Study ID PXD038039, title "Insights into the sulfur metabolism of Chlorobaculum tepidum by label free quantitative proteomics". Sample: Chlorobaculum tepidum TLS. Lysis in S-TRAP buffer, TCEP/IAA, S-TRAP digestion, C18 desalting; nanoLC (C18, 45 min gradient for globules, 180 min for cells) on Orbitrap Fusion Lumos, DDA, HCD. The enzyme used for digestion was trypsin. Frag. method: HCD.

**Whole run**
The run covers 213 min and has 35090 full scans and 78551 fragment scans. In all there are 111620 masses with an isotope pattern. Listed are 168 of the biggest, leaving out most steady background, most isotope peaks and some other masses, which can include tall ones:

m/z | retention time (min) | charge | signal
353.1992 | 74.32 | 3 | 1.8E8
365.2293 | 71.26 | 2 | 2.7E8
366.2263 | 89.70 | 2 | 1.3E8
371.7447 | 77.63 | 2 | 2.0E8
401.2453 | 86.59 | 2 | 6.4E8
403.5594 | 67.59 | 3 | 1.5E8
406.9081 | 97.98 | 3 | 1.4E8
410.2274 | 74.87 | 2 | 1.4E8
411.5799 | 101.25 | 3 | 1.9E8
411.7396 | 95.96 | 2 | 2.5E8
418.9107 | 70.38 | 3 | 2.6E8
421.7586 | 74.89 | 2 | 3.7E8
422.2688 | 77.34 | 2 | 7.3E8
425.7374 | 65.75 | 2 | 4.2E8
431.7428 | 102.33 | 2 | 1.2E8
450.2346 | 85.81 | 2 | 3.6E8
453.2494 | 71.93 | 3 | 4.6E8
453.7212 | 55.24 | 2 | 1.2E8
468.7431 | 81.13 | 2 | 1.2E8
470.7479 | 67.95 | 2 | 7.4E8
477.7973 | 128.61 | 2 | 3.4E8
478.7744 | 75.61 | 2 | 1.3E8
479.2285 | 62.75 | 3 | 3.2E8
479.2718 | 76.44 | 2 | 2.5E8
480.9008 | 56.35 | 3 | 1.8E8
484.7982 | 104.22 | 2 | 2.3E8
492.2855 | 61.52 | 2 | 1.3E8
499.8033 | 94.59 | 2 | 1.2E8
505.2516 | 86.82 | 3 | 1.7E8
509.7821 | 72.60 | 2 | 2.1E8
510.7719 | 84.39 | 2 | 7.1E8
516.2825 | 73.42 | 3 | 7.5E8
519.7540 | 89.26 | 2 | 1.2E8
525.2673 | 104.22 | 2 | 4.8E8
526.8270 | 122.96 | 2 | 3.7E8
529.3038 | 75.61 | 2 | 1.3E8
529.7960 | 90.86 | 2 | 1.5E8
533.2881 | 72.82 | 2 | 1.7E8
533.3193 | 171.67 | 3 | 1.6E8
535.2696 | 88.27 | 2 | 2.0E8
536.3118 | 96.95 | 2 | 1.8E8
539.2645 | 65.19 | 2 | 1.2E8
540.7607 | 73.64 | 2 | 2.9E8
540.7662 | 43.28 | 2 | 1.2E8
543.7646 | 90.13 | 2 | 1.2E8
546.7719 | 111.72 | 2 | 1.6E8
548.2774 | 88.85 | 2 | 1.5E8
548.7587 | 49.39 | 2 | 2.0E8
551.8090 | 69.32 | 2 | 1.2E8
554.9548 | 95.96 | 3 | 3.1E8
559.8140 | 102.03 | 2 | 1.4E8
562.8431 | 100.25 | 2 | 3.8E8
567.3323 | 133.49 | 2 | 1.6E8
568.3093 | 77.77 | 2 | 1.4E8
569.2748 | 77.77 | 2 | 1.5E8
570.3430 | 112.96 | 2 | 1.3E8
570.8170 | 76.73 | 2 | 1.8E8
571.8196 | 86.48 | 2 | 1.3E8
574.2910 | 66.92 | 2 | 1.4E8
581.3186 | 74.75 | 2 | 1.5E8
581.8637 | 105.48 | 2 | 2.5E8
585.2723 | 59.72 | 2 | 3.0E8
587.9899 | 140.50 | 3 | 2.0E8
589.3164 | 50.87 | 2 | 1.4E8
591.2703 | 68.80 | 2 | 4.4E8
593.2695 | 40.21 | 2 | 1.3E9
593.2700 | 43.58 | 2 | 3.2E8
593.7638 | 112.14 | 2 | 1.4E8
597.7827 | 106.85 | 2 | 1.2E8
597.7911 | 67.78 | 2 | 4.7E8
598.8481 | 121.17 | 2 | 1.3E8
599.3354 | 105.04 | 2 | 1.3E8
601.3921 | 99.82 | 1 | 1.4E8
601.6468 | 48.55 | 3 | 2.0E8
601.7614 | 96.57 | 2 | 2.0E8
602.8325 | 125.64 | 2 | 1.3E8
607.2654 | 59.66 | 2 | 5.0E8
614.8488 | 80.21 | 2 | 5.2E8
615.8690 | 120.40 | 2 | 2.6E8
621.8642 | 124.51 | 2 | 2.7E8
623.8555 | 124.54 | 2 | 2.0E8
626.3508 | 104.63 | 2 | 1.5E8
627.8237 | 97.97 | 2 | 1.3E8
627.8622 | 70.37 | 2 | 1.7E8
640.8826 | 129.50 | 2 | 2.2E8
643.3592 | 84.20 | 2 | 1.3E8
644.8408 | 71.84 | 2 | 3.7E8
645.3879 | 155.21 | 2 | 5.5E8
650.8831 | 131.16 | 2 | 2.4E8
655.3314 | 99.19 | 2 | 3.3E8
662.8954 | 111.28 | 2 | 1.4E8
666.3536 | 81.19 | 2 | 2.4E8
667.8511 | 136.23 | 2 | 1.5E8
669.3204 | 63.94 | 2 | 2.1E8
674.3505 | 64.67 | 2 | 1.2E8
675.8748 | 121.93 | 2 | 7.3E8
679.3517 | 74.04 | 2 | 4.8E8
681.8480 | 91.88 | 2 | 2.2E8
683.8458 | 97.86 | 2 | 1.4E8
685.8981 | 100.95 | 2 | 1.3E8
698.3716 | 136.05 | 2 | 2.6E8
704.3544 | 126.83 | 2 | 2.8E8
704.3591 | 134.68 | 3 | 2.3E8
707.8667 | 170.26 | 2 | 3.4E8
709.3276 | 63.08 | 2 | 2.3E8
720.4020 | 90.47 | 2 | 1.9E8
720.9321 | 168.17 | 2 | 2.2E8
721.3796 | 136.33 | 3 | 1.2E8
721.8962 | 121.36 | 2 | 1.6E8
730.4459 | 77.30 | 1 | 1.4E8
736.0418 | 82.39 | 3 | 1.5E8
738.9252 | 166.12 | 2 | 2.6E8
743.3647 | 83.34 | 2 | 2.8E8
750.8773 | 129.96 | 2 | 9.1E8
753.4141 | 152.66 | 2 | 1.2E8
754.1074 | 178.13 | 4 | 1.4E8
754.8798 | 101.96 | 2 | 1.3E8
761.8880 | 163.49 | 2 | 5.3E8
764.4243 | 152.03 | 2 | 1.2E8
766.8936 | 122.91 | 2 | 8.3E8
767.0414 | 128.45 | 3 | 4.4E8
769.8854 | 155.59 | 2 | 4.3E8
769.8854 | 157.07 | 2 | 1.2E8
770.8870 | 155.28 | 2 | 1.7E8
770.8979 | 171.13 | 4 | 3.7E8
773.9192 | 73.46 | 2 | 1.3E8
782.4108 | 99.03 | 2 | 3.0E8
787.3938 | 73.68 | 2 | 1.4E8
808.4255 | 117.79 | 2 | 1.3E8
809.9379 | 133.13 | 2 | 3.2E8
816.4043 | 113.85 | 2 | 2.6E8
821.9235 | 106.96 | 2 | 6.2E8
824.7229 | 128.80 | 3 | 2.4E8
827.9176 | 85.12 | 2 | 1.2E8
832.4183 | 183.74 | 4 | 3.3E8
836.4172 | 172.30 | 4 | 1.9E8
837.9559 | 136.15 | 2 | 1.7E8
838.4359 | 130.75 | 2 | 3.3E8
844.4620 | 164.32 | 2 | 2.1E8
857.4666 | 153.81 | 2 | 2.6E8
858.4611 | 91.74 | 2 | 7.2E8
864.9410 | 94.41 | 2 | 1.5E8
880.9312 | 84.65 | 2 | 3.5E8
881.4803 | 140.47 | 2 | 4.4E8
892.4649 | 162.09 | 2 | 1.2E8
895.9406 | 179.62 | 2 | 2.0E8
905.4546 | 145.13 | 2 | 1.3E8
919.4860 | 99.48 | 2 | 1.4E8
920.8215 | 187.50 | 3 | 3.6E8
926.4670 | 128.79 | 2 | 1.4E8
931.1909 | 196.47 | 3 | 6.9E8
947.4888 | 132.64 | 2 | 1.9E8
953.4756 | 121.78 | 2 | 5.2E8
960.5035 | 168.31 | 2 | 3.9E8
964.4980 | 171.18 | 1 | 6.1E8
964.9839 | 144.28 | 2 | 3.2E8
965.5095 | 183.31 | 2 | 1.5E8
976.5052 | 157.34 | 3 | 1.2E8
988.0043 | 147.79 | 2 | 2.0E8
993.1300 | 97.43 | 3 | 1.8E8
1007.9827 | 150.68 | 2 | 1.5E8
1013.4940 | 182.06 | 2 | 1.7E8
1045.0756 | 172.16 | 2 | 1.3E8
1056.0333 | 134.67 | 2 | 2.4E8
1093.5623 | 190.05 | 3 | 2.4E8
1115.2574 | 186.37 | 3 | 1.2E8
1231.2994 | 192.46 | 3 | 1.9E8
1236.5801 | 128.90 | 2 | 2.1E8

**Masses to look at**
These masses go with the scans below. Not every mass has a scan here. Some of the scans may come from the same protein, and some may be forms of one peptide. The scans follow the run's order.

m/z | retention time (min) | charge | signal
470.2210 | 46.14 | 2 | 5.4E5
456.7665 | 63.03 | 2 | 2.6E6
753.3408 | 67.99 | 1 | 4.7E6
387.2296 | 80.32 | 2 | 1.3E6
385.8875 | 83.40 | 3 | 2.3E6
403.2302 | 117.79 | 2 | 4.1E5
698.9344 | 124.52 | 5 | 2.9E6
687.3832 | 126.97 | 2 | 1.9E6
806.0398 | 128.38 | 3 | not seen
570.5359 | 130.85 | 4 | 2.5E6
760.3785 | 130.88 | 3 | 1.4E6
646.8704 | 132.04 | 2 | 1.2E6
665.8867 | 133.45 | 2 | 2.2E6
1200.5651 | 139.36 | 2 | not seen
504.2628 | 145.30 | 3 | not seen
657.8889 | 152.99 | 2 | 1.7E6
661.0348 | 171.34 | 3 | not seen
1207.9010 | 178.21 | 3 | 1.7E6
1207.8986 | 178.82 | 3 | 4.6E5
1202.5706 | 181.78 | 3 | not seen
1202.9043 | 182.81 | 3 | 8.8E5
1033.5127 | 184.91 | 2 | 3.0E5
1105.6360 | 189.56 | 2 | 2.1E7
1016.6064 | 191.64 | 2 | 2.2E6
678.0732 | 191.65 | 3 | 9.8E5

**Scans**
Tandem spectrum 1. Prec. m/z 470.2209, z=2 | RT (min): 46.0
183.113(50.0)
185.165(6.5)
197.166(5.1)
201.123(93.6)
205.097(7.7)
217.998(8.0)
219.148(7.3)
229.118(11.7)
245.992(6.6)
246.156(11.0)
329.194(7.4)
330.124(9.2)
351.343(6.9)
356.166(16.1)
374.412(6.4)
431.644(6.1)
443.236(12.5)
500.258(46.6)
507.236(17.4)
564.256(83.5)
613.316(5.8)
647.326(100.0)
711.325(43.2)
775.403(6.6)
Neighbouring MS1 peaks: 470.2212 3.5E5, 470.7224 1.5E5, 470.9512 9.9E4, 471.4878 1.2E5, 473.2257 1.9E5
Peak labels:
- a2, 201.123
- int FG, 205.097
- b2, 229.118
- y2, 246.156
- y3-CH4SO, 329.194
- y6 2+, 356.166
- y4-CH4SO, 443.236
- y5-CH4SO, 500.258
- y4, 507.236
- y5, 564.256
- y6-CH4SO, 647.326
- y6, 711.325
Best candidate: EVFGNM[Oxidation]AR
Probability correct: 99%
Other candidates: none in contention
From: Type III pantothenate kinase (coaX, Q8KCK7)

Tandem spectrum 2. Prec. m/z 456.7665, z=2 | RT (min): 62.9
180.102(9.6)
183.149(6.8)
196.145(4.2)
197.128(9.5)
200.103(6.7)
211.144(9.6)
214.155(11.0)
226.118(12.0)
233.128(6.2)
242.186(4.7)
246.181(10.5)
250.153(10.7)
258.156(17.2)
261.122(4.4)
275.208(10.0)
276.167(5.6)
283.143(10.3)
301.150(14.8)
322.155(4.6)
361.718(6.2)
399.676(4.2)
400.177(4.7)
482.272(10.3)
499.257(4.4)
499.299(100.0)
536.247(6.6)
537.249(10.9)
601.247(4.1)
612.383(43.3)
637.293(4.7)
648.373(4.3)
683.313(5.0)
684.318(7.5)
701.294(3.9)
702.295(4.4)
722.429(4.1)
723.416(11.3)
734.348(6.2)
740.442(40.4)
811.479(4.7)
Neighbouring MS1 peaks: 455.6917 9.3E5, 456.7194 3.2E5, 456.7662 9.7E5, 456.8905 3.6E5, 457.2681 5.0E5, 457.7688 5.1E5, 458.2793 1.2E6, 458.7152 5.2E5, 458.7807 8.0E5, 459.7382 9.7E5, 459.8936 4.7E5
Peak labels:
- int LP-CO, 183.149
- int AQ, 200.103
- int LP, 211.144
- int PQ, 226.118
- y4 2+, 250.153
- b3-H2O, 283.143
- b3, 301.150
- y4-NH3, 482.272
- y4, 499.299
- y5, 612.383
- y6-NH3, 723.416
- y6, 740.442
- y7, 811.479
Best candidate: TAQLPQVR
Probability correct: 99%
Other candidates: none in contention
From: Type III pantothenate kinase (coaX, Q8KCK7)

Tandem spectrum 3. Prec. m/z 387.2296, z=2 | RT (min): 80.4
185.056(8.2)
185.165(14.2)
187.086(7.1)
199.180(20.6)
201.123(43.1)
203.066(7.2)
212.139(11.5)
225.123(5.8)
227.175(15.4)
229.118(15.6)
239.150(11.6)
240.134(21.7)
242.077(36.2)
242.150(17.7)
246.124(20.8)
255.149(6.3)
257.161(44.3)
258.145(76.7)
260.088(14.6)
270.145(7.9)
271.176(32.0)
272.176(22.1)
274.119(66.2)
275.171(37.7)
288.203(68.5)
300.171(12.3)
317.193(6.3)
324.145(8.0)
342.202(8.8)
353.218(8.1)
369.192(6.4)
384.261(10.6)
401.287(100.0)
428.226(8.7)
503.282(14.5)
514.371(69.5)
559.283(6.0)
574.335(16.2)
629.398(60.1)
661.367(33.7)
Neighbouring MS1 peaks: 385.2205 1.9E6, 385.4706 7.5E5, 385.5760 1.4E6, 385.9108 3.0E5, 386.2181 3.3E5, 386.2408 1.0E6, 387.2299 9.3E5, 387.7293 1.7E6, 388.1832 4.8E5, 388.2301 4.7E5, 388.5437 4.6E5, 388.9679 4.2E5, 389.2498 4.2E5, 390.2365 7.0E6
Peak labels:
- b3-H2O, 242.077
- b3, 260.088
- y2-NH3, 271.176
- y2, 288.203
- int DLL, 342.202
- y3-NH3, 384.261
- y3, 401.287
- y4, 514.371
- y5, 629.398
Best candidate: GSDLLLR
Probability correct: 80%
Other candidates: something unlisted - 20%
From: Type III pantothenate kinase (coaX, Q8KCK7), if the peptide is right

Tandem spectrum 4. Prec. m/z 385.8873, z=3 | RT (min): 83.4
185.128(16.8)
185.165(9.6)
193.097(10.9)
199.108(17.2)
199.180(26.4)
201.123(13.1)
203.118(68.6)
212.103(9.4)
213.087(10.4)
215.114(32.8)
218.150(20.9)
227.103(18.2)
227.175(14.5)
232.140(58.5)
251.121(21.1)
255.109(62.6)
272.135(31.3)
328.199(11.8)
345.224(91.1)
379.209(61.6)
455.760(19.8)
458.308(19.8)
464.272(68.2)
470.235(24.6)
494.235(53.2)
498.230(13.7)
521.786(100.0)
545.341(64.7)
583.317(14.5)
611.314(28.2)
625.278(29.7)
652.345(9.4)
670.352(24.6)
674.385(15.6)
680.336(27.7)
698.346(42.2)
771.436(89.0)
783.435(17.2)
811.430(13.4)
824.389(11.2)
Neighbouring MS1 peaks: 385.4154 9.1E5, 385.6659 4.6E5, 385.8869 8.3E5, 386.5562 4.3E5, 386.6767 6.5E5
Peak labels:
- int PE-CO, 199.108
- int LL-CO, 199.180
- a2, 201.123
- y2-NH3, 215.114
- int PE, 227.103
- int LL, 227.175
- y2, 232.140
- int DR, 272.135
- y3-NH3, 328.199
- y3, 345.224
- y8-NH3 2+, 455.760
- y4, 458.308
- y8 2+, 464.272
- int RPES, 470.235
- int DRPE, 498.230
- y9 2+, 521.786
- y5, 545.341
- a5, 583.317
- b5, 611.314
- a6, 670.352
- y6, 674.385
- b6-H2O, 680.336
- b6, 698.346
- y7, 771.436
- a7, 783.435
- b7, 811.430
Best candidate: IDRPESLLGR
Probability correct: 99%
Other candidates: none in contention
From: Type III pantothenate kinase (coaX, Q8KCK7)

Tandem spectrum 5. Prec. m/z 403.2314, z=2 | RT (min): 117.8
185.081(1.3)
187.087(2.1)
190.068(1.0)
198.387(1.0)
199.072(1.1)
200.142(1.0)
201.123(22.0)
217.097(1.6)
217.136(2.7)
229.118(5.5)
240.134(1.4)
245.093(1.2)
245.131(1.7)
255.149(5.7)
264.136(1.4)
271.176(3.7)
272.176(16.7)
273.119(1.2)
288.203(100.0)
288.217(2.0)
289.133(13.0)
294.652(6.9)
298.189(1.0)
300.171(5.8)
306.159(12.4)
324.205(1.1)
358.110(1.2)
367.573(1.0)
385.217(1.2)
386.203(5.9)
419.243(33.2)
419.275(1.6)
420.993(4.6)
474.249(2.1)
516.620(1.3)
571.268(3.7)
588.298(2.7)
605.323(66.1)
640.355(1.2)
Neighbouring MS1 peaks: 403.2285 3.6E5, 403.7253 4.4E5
Peak labels: no ion series assigned
Best candidate: unknown

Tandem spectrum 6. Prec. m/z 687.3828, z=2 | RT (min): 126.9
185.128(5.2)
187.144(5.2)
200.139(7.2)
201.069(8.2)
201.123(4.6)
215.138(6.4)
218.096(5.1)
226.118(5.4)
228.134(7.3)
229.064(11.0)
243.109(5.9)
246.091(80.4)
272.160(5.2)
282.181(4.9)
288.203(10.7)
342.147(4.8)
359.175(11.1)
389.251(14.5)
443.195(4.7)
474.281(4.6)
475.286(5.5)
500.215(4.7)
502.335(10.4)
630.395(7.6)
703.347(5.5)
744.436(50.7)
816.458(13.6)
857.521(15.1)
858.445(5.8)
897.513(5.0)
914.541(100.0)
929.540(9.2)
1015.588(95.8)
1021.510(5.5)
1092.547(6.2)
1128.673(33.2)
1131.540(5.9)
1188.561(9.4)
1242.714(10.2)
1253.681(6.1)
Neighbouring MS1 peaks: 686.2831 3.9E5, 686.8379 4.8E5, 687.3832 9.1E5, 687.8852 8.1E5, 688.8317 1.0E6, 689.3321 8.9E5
Peak labels:
- int LT-CO, 187.144
- int NL-CO, 200.139
- int LT, 215.138
- a2, 218.096
- int NL, 228.134
- b2-NH3, 229.064
- int NQ, 243.109
- b2, 246.091
- int LTG, 272.160
- y2, 288.203
- b3-NH3, 342.147
- b3, 359.175
- y3, 389.251
- b4-NH3, 443.195
- b5-NH3, 500.215
- y4, 502.335
- y5, 630.395
- y6, 744.436
- y7, 857.521
- y8-NH3, 897.513
- y8, 914.541
- y9, 1015.588
- y10, 1128.673
- y11, 1242.714
Best candidate: MNLTGINQITLR
Probability correct: 99%
Other candidates: none in contention
From: Glutathione S-transferase, fosfomycin resistance protein, putative (CT0249, Q8KFS3)

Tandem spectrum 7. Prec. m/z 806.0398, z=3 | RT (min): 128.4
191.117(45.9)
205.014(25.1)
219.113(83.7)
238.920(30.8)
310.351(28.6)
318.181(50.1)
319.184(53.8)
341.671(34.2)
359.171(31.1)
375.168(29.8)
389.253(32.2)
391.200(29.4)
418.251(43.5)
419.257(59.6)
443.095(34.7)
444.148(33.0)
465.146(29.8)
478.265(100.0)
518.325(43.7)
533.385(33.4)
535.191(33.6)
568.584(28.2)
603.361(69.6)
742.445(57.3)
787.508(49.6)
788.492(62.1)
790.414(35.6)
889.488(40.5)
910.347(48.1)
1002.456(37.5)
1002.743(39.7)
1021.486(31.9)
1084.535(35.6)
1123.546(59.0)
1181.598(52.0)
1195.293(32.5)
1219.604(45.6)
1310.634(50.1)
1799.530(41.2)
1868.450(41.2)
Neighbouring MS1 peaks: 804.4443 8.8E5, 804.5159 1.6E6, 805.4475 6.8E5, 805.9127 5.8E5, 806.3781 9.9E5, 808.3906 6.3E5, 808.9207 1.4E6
Peak labels:
- a2, 191.117
- b2, 219.113
- b4-H2O, 359.171
- int PNY, 375.168
- int NYL, 391.200
- y6, 790.414
- y7, 889.488
- b9, 910.347
- y9, 1181.598
- y10, 1310.634
Best candidate: AFASVGM[Oxidation]DDPVEYEVRPNYLQ
Probability correct: 90%
Other candidates: none in contention
From: 7-cyano-7-deazaguanine synthase (queC, Q8KF00)

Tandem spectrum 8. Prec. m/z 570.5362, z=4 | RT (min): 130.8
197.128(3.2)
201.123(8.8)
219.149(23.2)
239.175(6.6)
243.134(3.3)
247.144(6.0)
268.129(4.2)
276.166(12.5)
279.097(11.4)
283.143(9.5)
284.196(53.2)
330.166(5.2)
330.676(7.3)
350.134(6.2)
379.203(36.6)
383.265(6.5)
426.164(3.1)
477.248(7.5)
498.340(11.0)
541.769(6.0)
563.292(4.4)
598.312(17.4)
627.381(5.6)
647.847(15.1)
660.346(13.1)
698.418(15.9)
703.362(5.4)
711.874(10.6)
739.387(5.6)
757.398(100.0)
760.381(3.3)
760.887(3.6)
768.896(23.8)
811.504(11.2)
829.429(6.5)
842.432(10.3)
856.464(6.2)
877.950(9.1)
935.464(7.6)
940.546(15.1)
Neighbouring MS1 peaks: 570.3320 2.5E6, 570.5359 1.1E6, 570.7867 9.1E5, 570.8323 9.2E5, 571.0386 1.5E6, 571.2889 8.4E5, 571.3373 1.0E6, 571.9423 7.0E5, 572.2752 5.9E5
Peak labels:
- a2, 219.149
- b2, 247.144
- y2, 276.166
- int YDA, 350.134
- int FYD, 426.164
- y8 2+, 477.248
- y9 2+, 541.769
- y10 2+, 598.312
- y11 2+, 647.847
- y12-NH3 2+, 703.362
- y12 2+, 711.874
- y13-NH3 2+, 760.381
- y13-NH3 2+ isotope, 760.887
- y13 2+, 768.896
- y14 2+, 842.432
- y15 2+, 877.950
- y16 2+, 935.464
Best candidate: VFYDAFNQVIEHGTRPETR
Probability correct: 99%
Other candidates: none in contention
From: 7-cyano-7-deazaguanine synthase (queC, Q8KF00)
Looks chimeric with: GILVPPGPFSR, 2+, precursor 570.33. Ions: b3 284.196, b4 383.265, y5 563.292, y6 660.346, y7 757.398, y8 856.464

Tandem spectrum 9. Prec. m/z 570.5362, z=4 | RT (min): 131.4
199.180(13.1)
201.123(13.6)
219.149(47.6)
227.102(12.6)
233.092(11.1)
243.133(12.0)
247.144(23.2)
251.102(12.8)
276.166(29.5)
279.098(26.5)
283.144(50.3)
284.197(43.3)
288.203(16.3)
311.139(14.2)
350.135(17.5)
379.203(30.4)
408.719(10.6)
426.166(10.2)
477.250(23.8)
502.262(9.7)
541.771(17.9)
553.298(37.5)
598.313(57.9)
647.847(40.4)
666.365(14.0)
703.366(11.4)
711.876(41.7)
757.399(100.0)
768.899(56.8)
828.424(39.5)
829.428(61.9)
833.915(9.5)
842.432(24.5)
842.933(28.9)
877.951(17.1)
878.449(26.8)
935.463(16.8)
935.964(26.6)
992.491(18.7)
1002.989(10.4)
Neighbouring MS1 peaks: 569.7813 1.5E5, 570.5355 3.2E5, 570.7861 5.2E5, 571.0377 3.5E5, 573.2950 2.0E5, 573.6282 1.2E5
Same precursor as scan 8. Recurring here: that scan's y9 2+, y10 2+, y11 2+, y12 2+, y13 2+, y14 2+, y15 2+ and y16 2+.
Peak labels:
- a2, 219.149
- int PE, 227.102
- int IE, 243.133
- b2, 247.144
- int YD-CO, 251.102
- y2, 276.166
- int YD, 279.098
- int FY-CO, 283.144
- int FY, 311.139
- int YDA, 350.135
- y7 2+, 408.719
- int FYD, 426.166
- y8 2+, 477.250
- y4, 502.262
- y9 2+, 541.771
- y10 2+, 598.313
- y11 2+, 647.847
- y12-NH3 2+, 703.366
- y12 2+, 711.876
- y13 2+, 768.899
- y14-NH3 2+, 833.915
- y14 2+, 842.432
- y14 2+ isotope, 842.933
- y15 2+, 877.951
- y15 2+ isotope, 878.449
- y16 2+, 935.463
- y16 2+ isotope, 935.964
Best candidate: VFYDAFNQVIEHGTRPETR
Probability correct: 99%
Other candidates: none in contention
From: 7-cyano-7-deazaguanine synthase (queC, Q8KF00)

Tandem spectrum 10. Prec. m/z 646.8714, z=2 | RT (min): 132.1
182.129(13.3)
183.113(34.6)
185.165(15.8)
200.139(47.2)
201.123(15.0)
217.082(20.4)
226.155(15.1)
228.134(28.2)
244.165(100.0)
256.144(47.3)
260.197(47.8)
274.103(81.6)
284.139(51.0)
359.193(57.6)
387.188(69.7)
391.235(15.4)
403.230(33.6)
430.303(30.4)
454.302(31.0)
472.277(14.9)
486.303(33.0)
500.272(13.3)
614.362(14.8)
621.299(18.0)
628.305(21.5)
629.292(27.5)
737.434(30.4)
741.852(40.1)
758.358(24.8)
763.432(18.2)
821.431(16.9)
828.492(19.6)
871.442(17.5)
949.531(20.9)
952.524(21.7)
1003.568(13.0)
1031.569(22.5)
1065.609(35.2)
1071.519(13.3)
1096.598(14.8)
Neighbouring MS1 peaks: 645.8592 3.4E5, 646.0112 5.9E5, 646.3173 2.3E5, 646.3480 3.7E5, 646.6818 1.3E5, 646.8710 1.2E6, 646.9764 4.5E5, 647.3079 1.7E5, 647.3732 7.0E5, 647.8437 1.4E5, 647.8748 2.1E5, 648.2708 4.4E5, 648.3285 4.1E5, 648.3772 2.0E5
Peak labels:
- a2, 200.139
- y2-H2O, 226.155
- b2, 228.134
- y2, 244.165
- y4, 454.302
- y6, 737.434
- b7-H2O, 821.431
- y8, 952.524
- b9-H2O, 1031.569
- y9, 1065.609
Best candidate: QVLNTPWPIPK
Probability correct: 99%
Other candidates: none in contention
From: START domain-containing protein (CT1169, Q8KD85)

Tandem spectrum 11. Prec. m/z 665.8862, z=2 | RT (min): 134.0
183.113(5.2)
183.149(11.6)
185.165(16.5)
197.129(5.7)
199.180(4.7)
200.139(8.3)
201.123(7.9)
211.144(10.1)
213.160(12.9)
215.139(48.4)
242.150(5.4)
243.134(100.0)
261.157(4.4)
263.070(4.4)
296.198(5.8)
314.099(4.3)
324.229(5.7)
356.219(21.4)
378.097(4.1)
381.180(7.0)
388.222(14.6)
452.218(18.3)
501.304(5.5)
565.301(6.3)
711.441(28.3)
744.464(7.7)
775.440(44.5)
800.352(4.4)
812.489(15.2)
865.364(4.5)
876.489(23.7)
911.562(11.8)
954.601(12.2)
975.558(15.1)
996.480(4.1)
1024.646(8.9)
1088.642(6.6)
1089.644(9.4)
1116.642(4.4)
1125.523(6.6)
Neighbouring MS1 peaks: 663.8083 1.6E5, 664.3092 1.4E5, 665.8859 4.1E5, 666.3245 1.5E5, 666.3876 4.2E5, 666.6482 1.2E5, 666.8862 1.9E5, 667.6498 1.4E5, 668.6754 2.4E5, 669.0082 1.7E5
Peak labels:
- int VT-H2O, 183.113
- int PL-CO, 183.149
- int IV-CO, 185.165
- int VT, 201.123
- int PL, 211.144
- int IV, 213.160
- a2, 215.139
- b2, 243.134
- int PLI, 324.229
- b3, 356.219
- y3, 381.180
- y7 2+, 388.222
- y4, 452.218
- y5-CH4SO, 501.304
- y5, 565.301
- y7-CH4SO, 711.441
- y7, 775.440
- y8-CH4SO, 812.489
- y8, 876.489
- y9-CH4SO, 911.562
- y9, 975.558
- y10-CH4SO, 1024.646
- y10, 1088.642
Best candidate: IEIVTPLIAM[Oxidation]SK
Probability correct: 99%
Other candidates: none in contention
From: 7-cyano-7-deazaguanine synthase (queC, Q8KF00)

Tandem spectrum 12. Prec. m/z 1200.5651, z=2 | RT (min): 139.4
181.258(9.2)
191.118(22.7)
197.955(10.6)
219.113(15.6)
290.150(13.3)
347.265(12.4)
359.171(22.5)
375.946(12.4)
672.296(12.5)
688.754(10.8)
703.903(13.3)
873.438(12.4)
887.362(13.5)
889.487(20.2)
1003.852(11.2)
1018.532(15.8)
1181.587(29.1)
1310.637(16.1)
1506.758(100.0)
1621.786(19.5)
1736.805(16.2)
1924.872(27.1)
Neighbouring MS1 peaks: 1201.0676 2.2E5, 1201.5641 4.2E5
Compared with scan 7, this peptide measures about 15.98 Da lighter. Recurring here: that scan's b2, y7, y9 and y10.
Peak labels:
- a2, 191.118
- b2, 219.113
- b3, 290.150
- b4-H2O, 359.171
- y7, 889.487
- y8, 1018.532
- y9, 1181.587
- y10, 1310.637
- y12, 1506.758
- y13, 1621.786
- y14, 1736.805
- y16, 1924.872
Best candidate: AFASVGMDDPVEYEVRPNYLQ
Probability correct: 99%
Other candidates: none in contention
From: 7-cyano-7-deazaguanine synthase (queC, Q8KF00)

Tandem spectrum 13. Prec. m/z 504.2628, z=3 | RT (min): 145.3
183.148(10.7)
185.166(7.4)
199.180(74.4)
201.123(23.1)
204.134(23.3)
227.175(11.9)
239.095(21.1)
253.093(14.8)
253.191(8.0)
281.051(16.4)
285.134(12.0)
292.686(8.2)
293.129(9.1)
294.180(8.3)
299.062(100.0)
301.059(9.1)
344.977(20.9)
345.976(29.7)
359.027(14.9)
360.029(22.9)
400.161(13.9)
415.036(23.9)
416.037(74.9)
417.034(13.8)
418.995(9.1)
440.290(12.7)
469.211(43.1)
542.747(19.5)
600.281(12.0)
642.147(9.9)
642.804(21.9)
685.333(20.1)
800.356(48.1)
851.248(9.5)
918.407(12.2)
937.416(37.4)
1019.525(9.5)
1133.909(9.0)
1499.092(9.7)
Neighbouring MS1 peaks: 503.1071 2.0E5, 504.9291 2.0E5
Peak labels:
- a2, 199.180
- y2, 204.134
- b2, 227.175
- int FHD, 400.161
- y8 2+, 469.211
- y9 2+, 542.747
- y11 2+, 642.804
- y6, 685.333
- y7, 800.356
- y8, 937.416
Best candidate: LISLFHDFGNYGK
Probability correct: 99%
Other candidates: none in contention
From: START domain-containing protein (CT1169, Q8KD85)

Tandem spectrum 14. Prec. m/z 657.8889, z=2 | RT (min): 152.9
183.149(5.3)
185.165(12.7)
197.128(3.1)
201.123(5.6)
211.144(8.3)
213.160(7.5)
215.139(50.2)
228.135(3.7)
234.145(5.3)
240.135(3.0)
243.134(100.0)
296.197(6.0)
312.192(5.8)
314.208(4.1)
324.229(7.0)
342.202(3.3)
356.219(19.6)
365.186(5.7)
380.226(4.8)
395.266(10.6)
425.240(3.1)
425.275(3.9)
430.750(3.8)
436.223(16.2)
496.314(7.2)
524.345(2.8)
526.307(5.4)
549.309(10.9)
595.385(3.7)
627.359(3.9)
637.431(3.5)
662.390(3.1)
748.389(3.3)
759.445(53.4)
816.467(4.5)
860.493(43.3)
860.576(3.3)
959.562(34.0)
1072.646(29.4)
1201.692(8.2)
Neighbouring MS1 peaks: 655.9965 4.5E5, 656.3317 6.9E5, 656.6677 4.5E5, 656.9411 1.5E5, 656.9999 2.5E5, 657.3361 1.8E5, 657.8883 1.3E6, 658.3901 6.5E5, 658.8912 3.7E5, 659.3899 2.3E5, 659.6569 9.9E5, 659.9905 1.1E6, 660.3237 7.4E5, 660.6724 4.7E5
Against scan 11, the neutral mass is about 15.99 Da lighter. The peaks in common include scan 11's b2 and b3. Shifted by that mass, divided by the ion's charge: scan 11's y3 to 365.186, y4 to 436.223, y5 to 549.309, y7 to 759.445, y7 2+ to 380.226.
Peak labels:
- int PL-CO, 183.149
- int IV-CO, 185.165
- int VT, 201.123
- int PL, 211.144
- int IV, 213.160
- a2, 215.139
- y2, 234.145
- b2, 243.134
- int IVT-H2O, 296.197
- int TPL, 312.192
- int IVT, 314.208
- int PLI, 324.229
- int EIV, 342.202
- b3, 356.219
- y3, 365.186
- y7 2+, 380.226
- int PLIA, 395.266
- int TPLI, 425.275
- y8 2+, 430.750
- y4, 436.223
- int PLIAM, 526.307
- y5, 549.309
- y6, 662.390
- y7, 759.445
- y8, 860.493
- y9, 959.562
- y10, 1072.646
- y11, 1201.692
Best candidate: IEIVTPLIAMSK
Probability correct: 99%
Other candidates: none in contention
From: 7-cyano-7-deazaguanine synthase (queC, Q8KF00)

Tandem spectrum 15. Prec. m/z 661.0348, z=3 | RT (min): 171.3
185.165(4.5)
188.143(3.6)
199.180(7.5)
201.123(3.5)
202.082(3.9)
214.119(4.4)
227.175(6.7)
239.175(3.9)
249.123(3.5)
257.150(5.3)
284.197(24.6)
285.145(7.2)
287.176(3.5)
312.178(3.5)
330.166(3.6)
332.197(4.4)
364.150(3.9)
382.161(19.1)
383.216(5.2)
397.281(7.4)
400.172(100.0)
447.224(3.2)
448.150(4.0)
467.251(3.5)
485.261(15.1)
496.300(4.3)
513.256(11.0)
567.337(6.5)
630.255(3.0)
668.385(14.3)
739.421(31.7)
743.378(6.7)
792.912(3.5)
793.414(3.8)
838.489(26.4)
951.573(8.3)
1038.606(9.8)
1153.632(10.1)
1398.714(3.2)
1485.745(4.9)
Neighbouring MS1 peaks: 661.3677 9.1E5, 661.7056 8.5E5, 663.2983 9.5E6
Peak labels:
- int LL-CO, 199.180
- int SL, 201.123
- int SGG, 202.082
- int LL, 227.175
- b3, 284.197
- y2, 312.178
- y3, 383.216
- b4, 397.281
- y4, 496.300
- y5, 567.337
- y6, 668.385
- y7, 739.421
- y15 2+, 743.378
- y16 2+, 792.912
- y16 2+ isotope, 793.414
- y8, 838.489
- y9, 951.573
- y10, 1038.606
- y11, 1153.632
- y14, 1398.714
- y15, 1485.745
Best candidate: AVLLVSGGMDSLVATALAHR
Probability correct: 99%
Other candidates: none in contention
From: 7-cyano-7-deazaguanine synthase (queC, Q8KF00)

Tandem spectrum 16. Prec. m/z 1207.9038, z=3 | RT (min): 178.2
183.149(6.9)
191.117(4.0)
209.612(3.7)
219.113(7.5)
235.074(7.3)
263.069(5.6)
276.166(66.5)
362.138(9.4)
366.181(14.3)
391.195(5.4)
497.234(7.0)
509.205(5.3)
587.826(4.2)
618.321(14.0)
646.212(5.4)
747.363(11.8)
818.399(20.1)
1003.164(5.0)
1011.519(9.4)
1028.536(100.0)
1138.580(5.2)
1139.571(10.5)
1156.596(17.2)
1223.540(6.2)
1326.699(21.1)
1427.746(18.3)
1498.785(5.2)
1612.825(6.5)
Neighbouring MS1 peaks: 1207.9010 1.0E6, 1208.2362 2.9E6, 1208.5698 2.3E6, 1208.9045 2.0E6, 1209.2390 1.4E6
Peak labels:
- a2, 191.117
- b2, 219.113
- int SM[Oxidation], 235.074
- int M[Oxidation]D, 263.069
- y2, 276.166
- int VM[Oxidation]D, 362.138
- b3, 366.181
- y3, 391.195
- int PDGNL, 497.234
- int FVM[Oxidation]D, 509.205
- y5, 618.321
- y6, 747.363
- y7, 818.399
- y9-NH3, 1011.519
- y9, 1028.536
- y10-H2O, 1138.580
- y10-NH3, 1139.571
- y10, 1156.596
- b11, 1223.540
- y12, 1326.699
- y13, 1427.746
- y14, 1498.785
- y15, 1612.825
Best candidate: AFFVM[Oxidation]DPDGNLIEFYSM[Oxidation]NATGLQPLAENIDTR
Probability correct: 90%
Other candidates: none in contention
From: Glutathione S-transferase, fosfomycin resistance protein, putative (CT0249, Q8KFS3)

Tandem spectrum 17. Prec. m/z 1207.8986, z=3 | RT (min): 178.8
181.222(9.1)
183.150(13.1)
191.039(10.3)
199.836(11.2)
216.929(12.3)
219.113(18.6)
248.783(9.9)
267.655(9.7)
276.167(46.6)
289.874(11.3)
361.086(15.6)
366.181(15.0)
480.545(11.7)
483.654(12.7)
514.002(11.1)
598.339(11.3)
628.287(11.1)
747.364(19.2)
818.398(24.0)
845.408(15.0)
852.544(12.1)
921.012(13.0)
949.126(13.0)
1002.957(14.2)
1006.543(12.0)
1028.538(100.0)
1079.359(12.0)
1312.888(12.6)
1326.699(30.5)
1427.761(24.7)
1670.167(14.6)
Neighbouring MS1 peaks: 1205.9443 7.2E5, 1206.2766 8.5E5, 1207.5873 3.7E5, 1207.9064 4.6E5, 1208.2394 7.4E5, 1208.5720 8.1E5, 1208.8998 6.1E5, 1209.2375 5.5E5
Same precursor as scan 16. Recurring here: scan 16's b2, b3, y2, y6, y7, y9, y12 and y13.
Peak labels:
- b2, 219.113
- y2, 276.167
- b3, 366.181
- y6, 747.364
- y7, 818.398
- y9, 1028.538
- y12, 1326.699
- y13, 1427.761
Best candidate: AFFVM[Oxidation]DPDGNLIEFYSM[Oxidation]NATGLQPLAENIDTR
Probability correct: 90%
Other candidates: none in contention
From: Glutathione S-transferase, fosfomycin resistance protein, putative (CT0249, Q8KFS3)

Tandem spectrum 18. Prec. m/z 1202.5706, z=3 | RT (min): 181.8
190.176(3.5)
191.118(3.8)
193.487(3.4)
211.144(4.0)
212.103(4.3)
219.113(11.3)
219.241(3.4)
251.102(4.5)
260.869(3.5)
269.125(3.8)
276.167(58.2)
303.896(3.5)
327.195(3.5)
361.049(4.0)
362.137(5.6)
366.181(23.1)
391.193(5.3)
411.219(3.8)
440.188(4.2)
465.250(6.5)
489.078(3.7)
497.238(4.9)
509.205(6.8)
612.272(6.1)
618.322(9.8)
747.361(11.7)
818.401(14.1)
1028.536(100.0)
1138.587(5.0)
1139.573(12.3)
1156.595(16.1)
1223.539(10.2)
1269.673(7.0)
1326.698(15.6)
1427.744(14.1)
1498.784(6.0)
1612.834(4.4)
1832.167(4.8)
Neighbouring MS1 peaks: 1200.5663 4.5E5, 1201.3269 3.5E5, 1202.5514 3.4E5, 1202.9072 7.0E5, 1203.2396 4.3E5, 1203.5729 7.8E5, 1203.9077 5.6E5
Against scan 17, the neutral mass is about 15.98 Da lighter. The peaks in common include that scan's b2, b3, y2, y6, y7, y9, y12 and y13.
Peak labels:
- a2, 191.118
- int PL, 211.144
- b2, 219.113
- int YS, 251.102
- y2, 276.167
- int VM[Oxidation]D, 362.137
- b3, 366.181
- y3, 391.193
- b4, 465.250
- int PDGNL, 497.238
- int FVM[Oxidation]D, 509.205
- y5, 618.322
- y6, 747.361
- y7, 818.401
- y9, 1028.536
- y10-H2O, 1138.587
- y10-NH3, 1139.573
- y10, 1156.595
- b11, 1223.539
- y11, 1269.673
- y12, 1326.698
- y13, 1427.744
- y14, 1498.784
- y15, 1612.834
Best candidate: AFFVM[Oxidation]DPDGNLIEFYSMNATGLQPLAENIDTR
Probability correct: 98%
Other candidates: none in contention
From: Glutathione S-transferase, fosfomycin resistance protein, putative (CT0249, Q8KFS3)

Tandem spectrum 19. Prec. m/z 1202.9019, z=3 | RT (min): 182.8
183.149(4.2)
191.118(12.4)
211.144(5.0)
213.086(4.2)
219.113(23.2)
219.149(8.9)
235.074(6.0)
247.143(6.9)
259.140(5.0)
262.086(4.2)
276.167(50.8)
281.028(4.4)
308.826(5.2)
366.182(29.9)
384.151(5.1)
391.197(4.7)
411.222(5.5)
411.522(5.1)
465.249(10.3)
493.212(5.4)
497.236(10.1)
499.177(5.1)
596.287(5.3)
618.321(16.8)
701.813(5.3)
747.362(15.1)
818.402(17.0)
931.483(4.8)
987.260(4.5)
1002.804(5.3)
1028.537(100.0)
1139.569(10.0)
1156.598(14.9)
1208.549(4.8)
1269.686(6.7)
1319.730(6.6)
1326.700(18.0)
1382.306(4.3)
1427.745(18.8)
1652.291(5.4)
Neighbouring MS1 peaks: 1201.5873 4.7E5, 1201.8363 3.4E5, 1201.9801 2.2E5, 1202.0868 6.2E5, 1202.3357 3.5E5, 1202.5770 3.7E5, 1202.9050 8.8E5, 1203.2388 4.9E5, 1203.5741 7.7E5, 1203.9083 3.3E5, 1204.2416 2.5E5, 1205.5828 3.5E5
Peak labels:
- int PL-CO, 183.149
- a2, 191.118
- int PL, 211.144
- int DP, 213.086
- b2, 219.113
- int FV-CO, 219.149
- int SM[Oxidation], 235.074
- int FV, 247.143
- y2-NH3, 259.140
- int M[Oxidation]N, 262.086
- y2, 276.167
- b3, 366.182
- int PDGN, 384.151
- y3, 391.197
- int PLAE, 411.222
- b4, 465.249
- int FVMD, 493.212
- int PDGNL, 497.236
- b5, 596.287
- y5, 618.321
- y6, 747.362
- y7, 818.402
- y8, 931.483
- y9, 1028.537
- y10-NH3, 1139.569
- y10, 1156.598
- y11, 1269.686
- y12, 1326.700
- y13, 1427.745
Best candidate: AFFVMDPDGNLIEFYSM[Oxidation]NATGLQPLAENIDTR at M+1
Probability correct: 70%
Other candidates: AFFVMDPDGN[Deamidated]LIEFYSM[Oxidation]NATGLQPLAENIDTR - 15%; something unlisted - 15%
From: Glutathione S-transferase, fosfomycin resistance protein, putative (CT0249, Q8KFS3), if the peptide is right

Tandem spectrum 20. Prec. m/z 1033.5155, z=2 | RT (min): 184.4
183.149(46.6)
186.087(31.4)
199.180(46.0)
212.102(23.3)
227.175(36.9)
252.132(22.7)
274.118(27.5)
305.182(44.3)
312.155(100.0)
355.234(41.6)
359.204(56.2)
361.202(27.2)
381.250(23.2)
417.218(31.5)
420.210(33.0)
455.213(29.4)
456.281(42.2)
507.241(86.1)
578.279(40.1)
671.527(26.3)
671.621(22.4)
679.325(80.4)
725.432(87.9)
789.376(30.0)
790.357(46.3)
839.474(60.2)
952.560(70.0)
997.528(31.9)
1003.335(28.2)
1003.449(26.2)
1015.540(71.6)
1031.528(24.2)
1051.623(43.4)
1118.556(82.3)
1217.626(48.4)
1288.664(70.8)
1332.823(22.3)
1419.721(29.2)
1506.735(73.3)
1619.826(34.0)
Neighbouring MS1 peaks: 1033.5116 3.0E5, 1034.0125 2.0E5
Peak labels:
- b2, 186.087
- y4, 417.218
- y9, 1031.528
- y10, 1118.556
- y11, 1217.626
- y12, 1288.664
- y14, 1506.735
- y15, 1619.826
Best candidate: NANFLSMAVSWSEVIGANR
Probability correct: 90%
Other candidates: none in contention
From: 7-cyano-7-deazaguanine synthase (queC, Q8KF00)

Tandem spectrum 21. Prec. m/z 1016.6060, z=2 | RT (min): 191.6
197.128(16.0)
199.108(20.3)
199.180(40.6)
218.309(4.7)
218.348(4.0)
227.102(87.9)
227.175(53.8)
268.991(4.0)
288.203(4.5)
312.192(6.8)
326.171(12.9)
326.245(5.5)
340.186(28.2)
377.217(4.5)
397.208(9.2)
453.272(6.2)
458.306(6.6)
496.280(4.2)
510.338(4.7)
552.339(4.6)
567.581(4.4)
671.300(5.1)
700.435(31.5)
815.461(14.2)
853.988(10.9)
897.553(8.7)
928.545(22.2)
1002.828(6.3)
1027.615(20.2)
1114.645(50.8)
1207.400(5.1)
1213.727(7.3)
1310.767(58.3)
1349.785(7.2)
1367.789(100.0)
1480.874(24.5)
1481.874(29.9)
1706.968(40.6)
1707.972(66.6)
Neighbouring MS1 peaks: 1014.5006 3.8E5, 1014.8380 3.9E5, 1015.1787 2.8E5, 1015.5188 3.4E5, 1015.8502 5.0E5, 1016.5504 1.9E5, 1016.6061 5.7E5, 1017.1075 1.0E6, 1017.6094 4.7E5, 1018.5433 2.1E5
Peak labels:
- int VP, 197.128
- int PE-CO, 199.108
- a2, 199.180
- int PE, 227.102
- b2, 227.175
- y2, 288.203
- int VPE, 326.171
- b3, 326.245
- int PEI, 340.186
- int PEIG, 397.208
- y4, 458.306
- b5, 552.339
- y6, 700.435
- y7, 815.461
- y16 2+, 853.988
- y8, 928.545
- y9, 1027.615
- y10, 1114.645
- y12, 1310.767
- y13-H2O, 1349.785
- y13, 1367.789
- y14, 1480.874
- y14 isotope, 1481.874
- y16, 1706.968
- y16 isotope, 1707.972
Best candidate: IIVPEIGPVSVIDELAVLR
Probability correct: 99%
Other candidates: none in contention
From: Type III pantothenate kinase (coaX, Q8KCK7)

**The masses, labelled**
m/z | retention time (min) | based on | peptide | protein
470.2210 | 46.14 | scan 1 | EVFGNM[Oxidation]AR | coaX
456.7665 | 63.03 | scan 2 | TAQLPQVR | coaX
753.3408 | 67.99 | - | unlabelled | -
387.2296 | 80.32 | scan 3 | GSDLLLR (uncertain) | coaX, if the peptide is right
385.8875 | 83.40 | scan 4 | IDRPESLLGR | coaX
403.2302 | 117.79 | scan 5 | unlabelled | -
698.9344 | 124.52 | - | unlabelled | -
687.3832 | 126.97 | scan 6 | MNLTGINQITLR | Glutathione S-transferase, fosfomycin resistance protein, putative (Q8KFS3)
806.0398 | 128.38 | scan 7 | AFASVGM[Oxidation]DDPVEYEVRPNYLQ | queC
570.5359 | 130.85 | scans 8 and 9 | VFYDAFNQVIEHGTRPETR | queC
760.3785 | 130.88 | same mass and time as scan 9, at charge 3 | VFYDAFNQVIEHGTRPETR | queC
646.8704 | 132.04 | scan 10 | QVLNTPWPIPK | START domain-containing protein (Q8KD85)
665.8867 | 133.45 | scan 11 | IEIVTPLIAM[Oxidation]SK | queC
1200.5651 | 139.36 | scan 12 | AFASVGMDDPVEYEVRPNYLQ | queC
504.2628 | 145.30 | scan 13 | LISLFHDFGNYGK | START domain-containing protein (Q8KD85)
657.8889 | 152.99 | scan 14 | IEIVTPLIAMSK | queC
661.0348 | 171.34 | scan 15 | AVLLVSGGMDSLVATALAHR | queC
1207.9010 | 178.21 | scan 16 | AFFVM[Oxidation]DPDGNLIEFYSM[Oxidation]NATGLQPLAENIDTR | Glutathione S-transferase, fosfomycin resistance protein, putative (Q8KFS3)
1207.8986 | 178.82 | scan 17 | AFFVM[Oxidation]DPDGNLIEFYSM[Oxidation]NATGLQPLAENIDTR | Glutathione S-transferase, fosfomycin resistance protein, putative (Q8KFS3)
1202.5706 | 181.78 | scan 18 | AFFVM[Oxidation]DPDGNLIEFYSMNATGLQPLAENIDTR | Glutathione S-transferase, fosfomycin resistance protein, putative (Q8KFS3)
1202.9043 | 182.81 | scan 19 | AFFVMDPDGNLIEFYSM[Oxidation]NATGLQPLAENIDTR at M+1 (uncertain) | Glutathione S-transferase, fosfomycin resistance protein, putative (Q8KFS3), if the peptide is right
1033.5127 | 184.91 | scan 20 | NANFLSMAVSWSEVIGANR | queC
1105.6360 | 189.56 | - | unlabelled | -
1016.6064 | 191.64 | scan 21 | IIVPEIGPVSVIDELAVLR | coaX
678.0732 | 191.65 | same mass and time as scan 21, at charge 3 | IIVPEIGPVSVIDELAVLR | coaX

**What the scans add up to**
- Scans 1, 2, 4 and 21: 4 peptides of Type III pantothenate kinase (coaX, Q8KCK7). These scans cover residues 54-61, 175-192 and 241-259 of its 270 residues. Scan 3 may belong here too.
- Scans 6, 16, 17 and 18: 2 peptides of Glutathione S-transferase, fosfomycin resistance protein, putative (CT0249, Q8KFS3). These scans cover residues 1-12 and 106-137 of its 164 residues. Scan 19 may belong here too.
- Scans 7, 8, 9, 11, 12, 14, 15 and 20: 5 peptides of 7-cyano-7-deazaguanine synthase (queC, Q8KF00). These scans cover residues 3-22, 100-118, 137-167 and 207-227 of its 227 residues.
- Scans 10 and 13: 2 peptides of START domain-containing protein (CT1169, Q8KD85). These scans cover residues 48-60 and 83-93 of its 212 residues.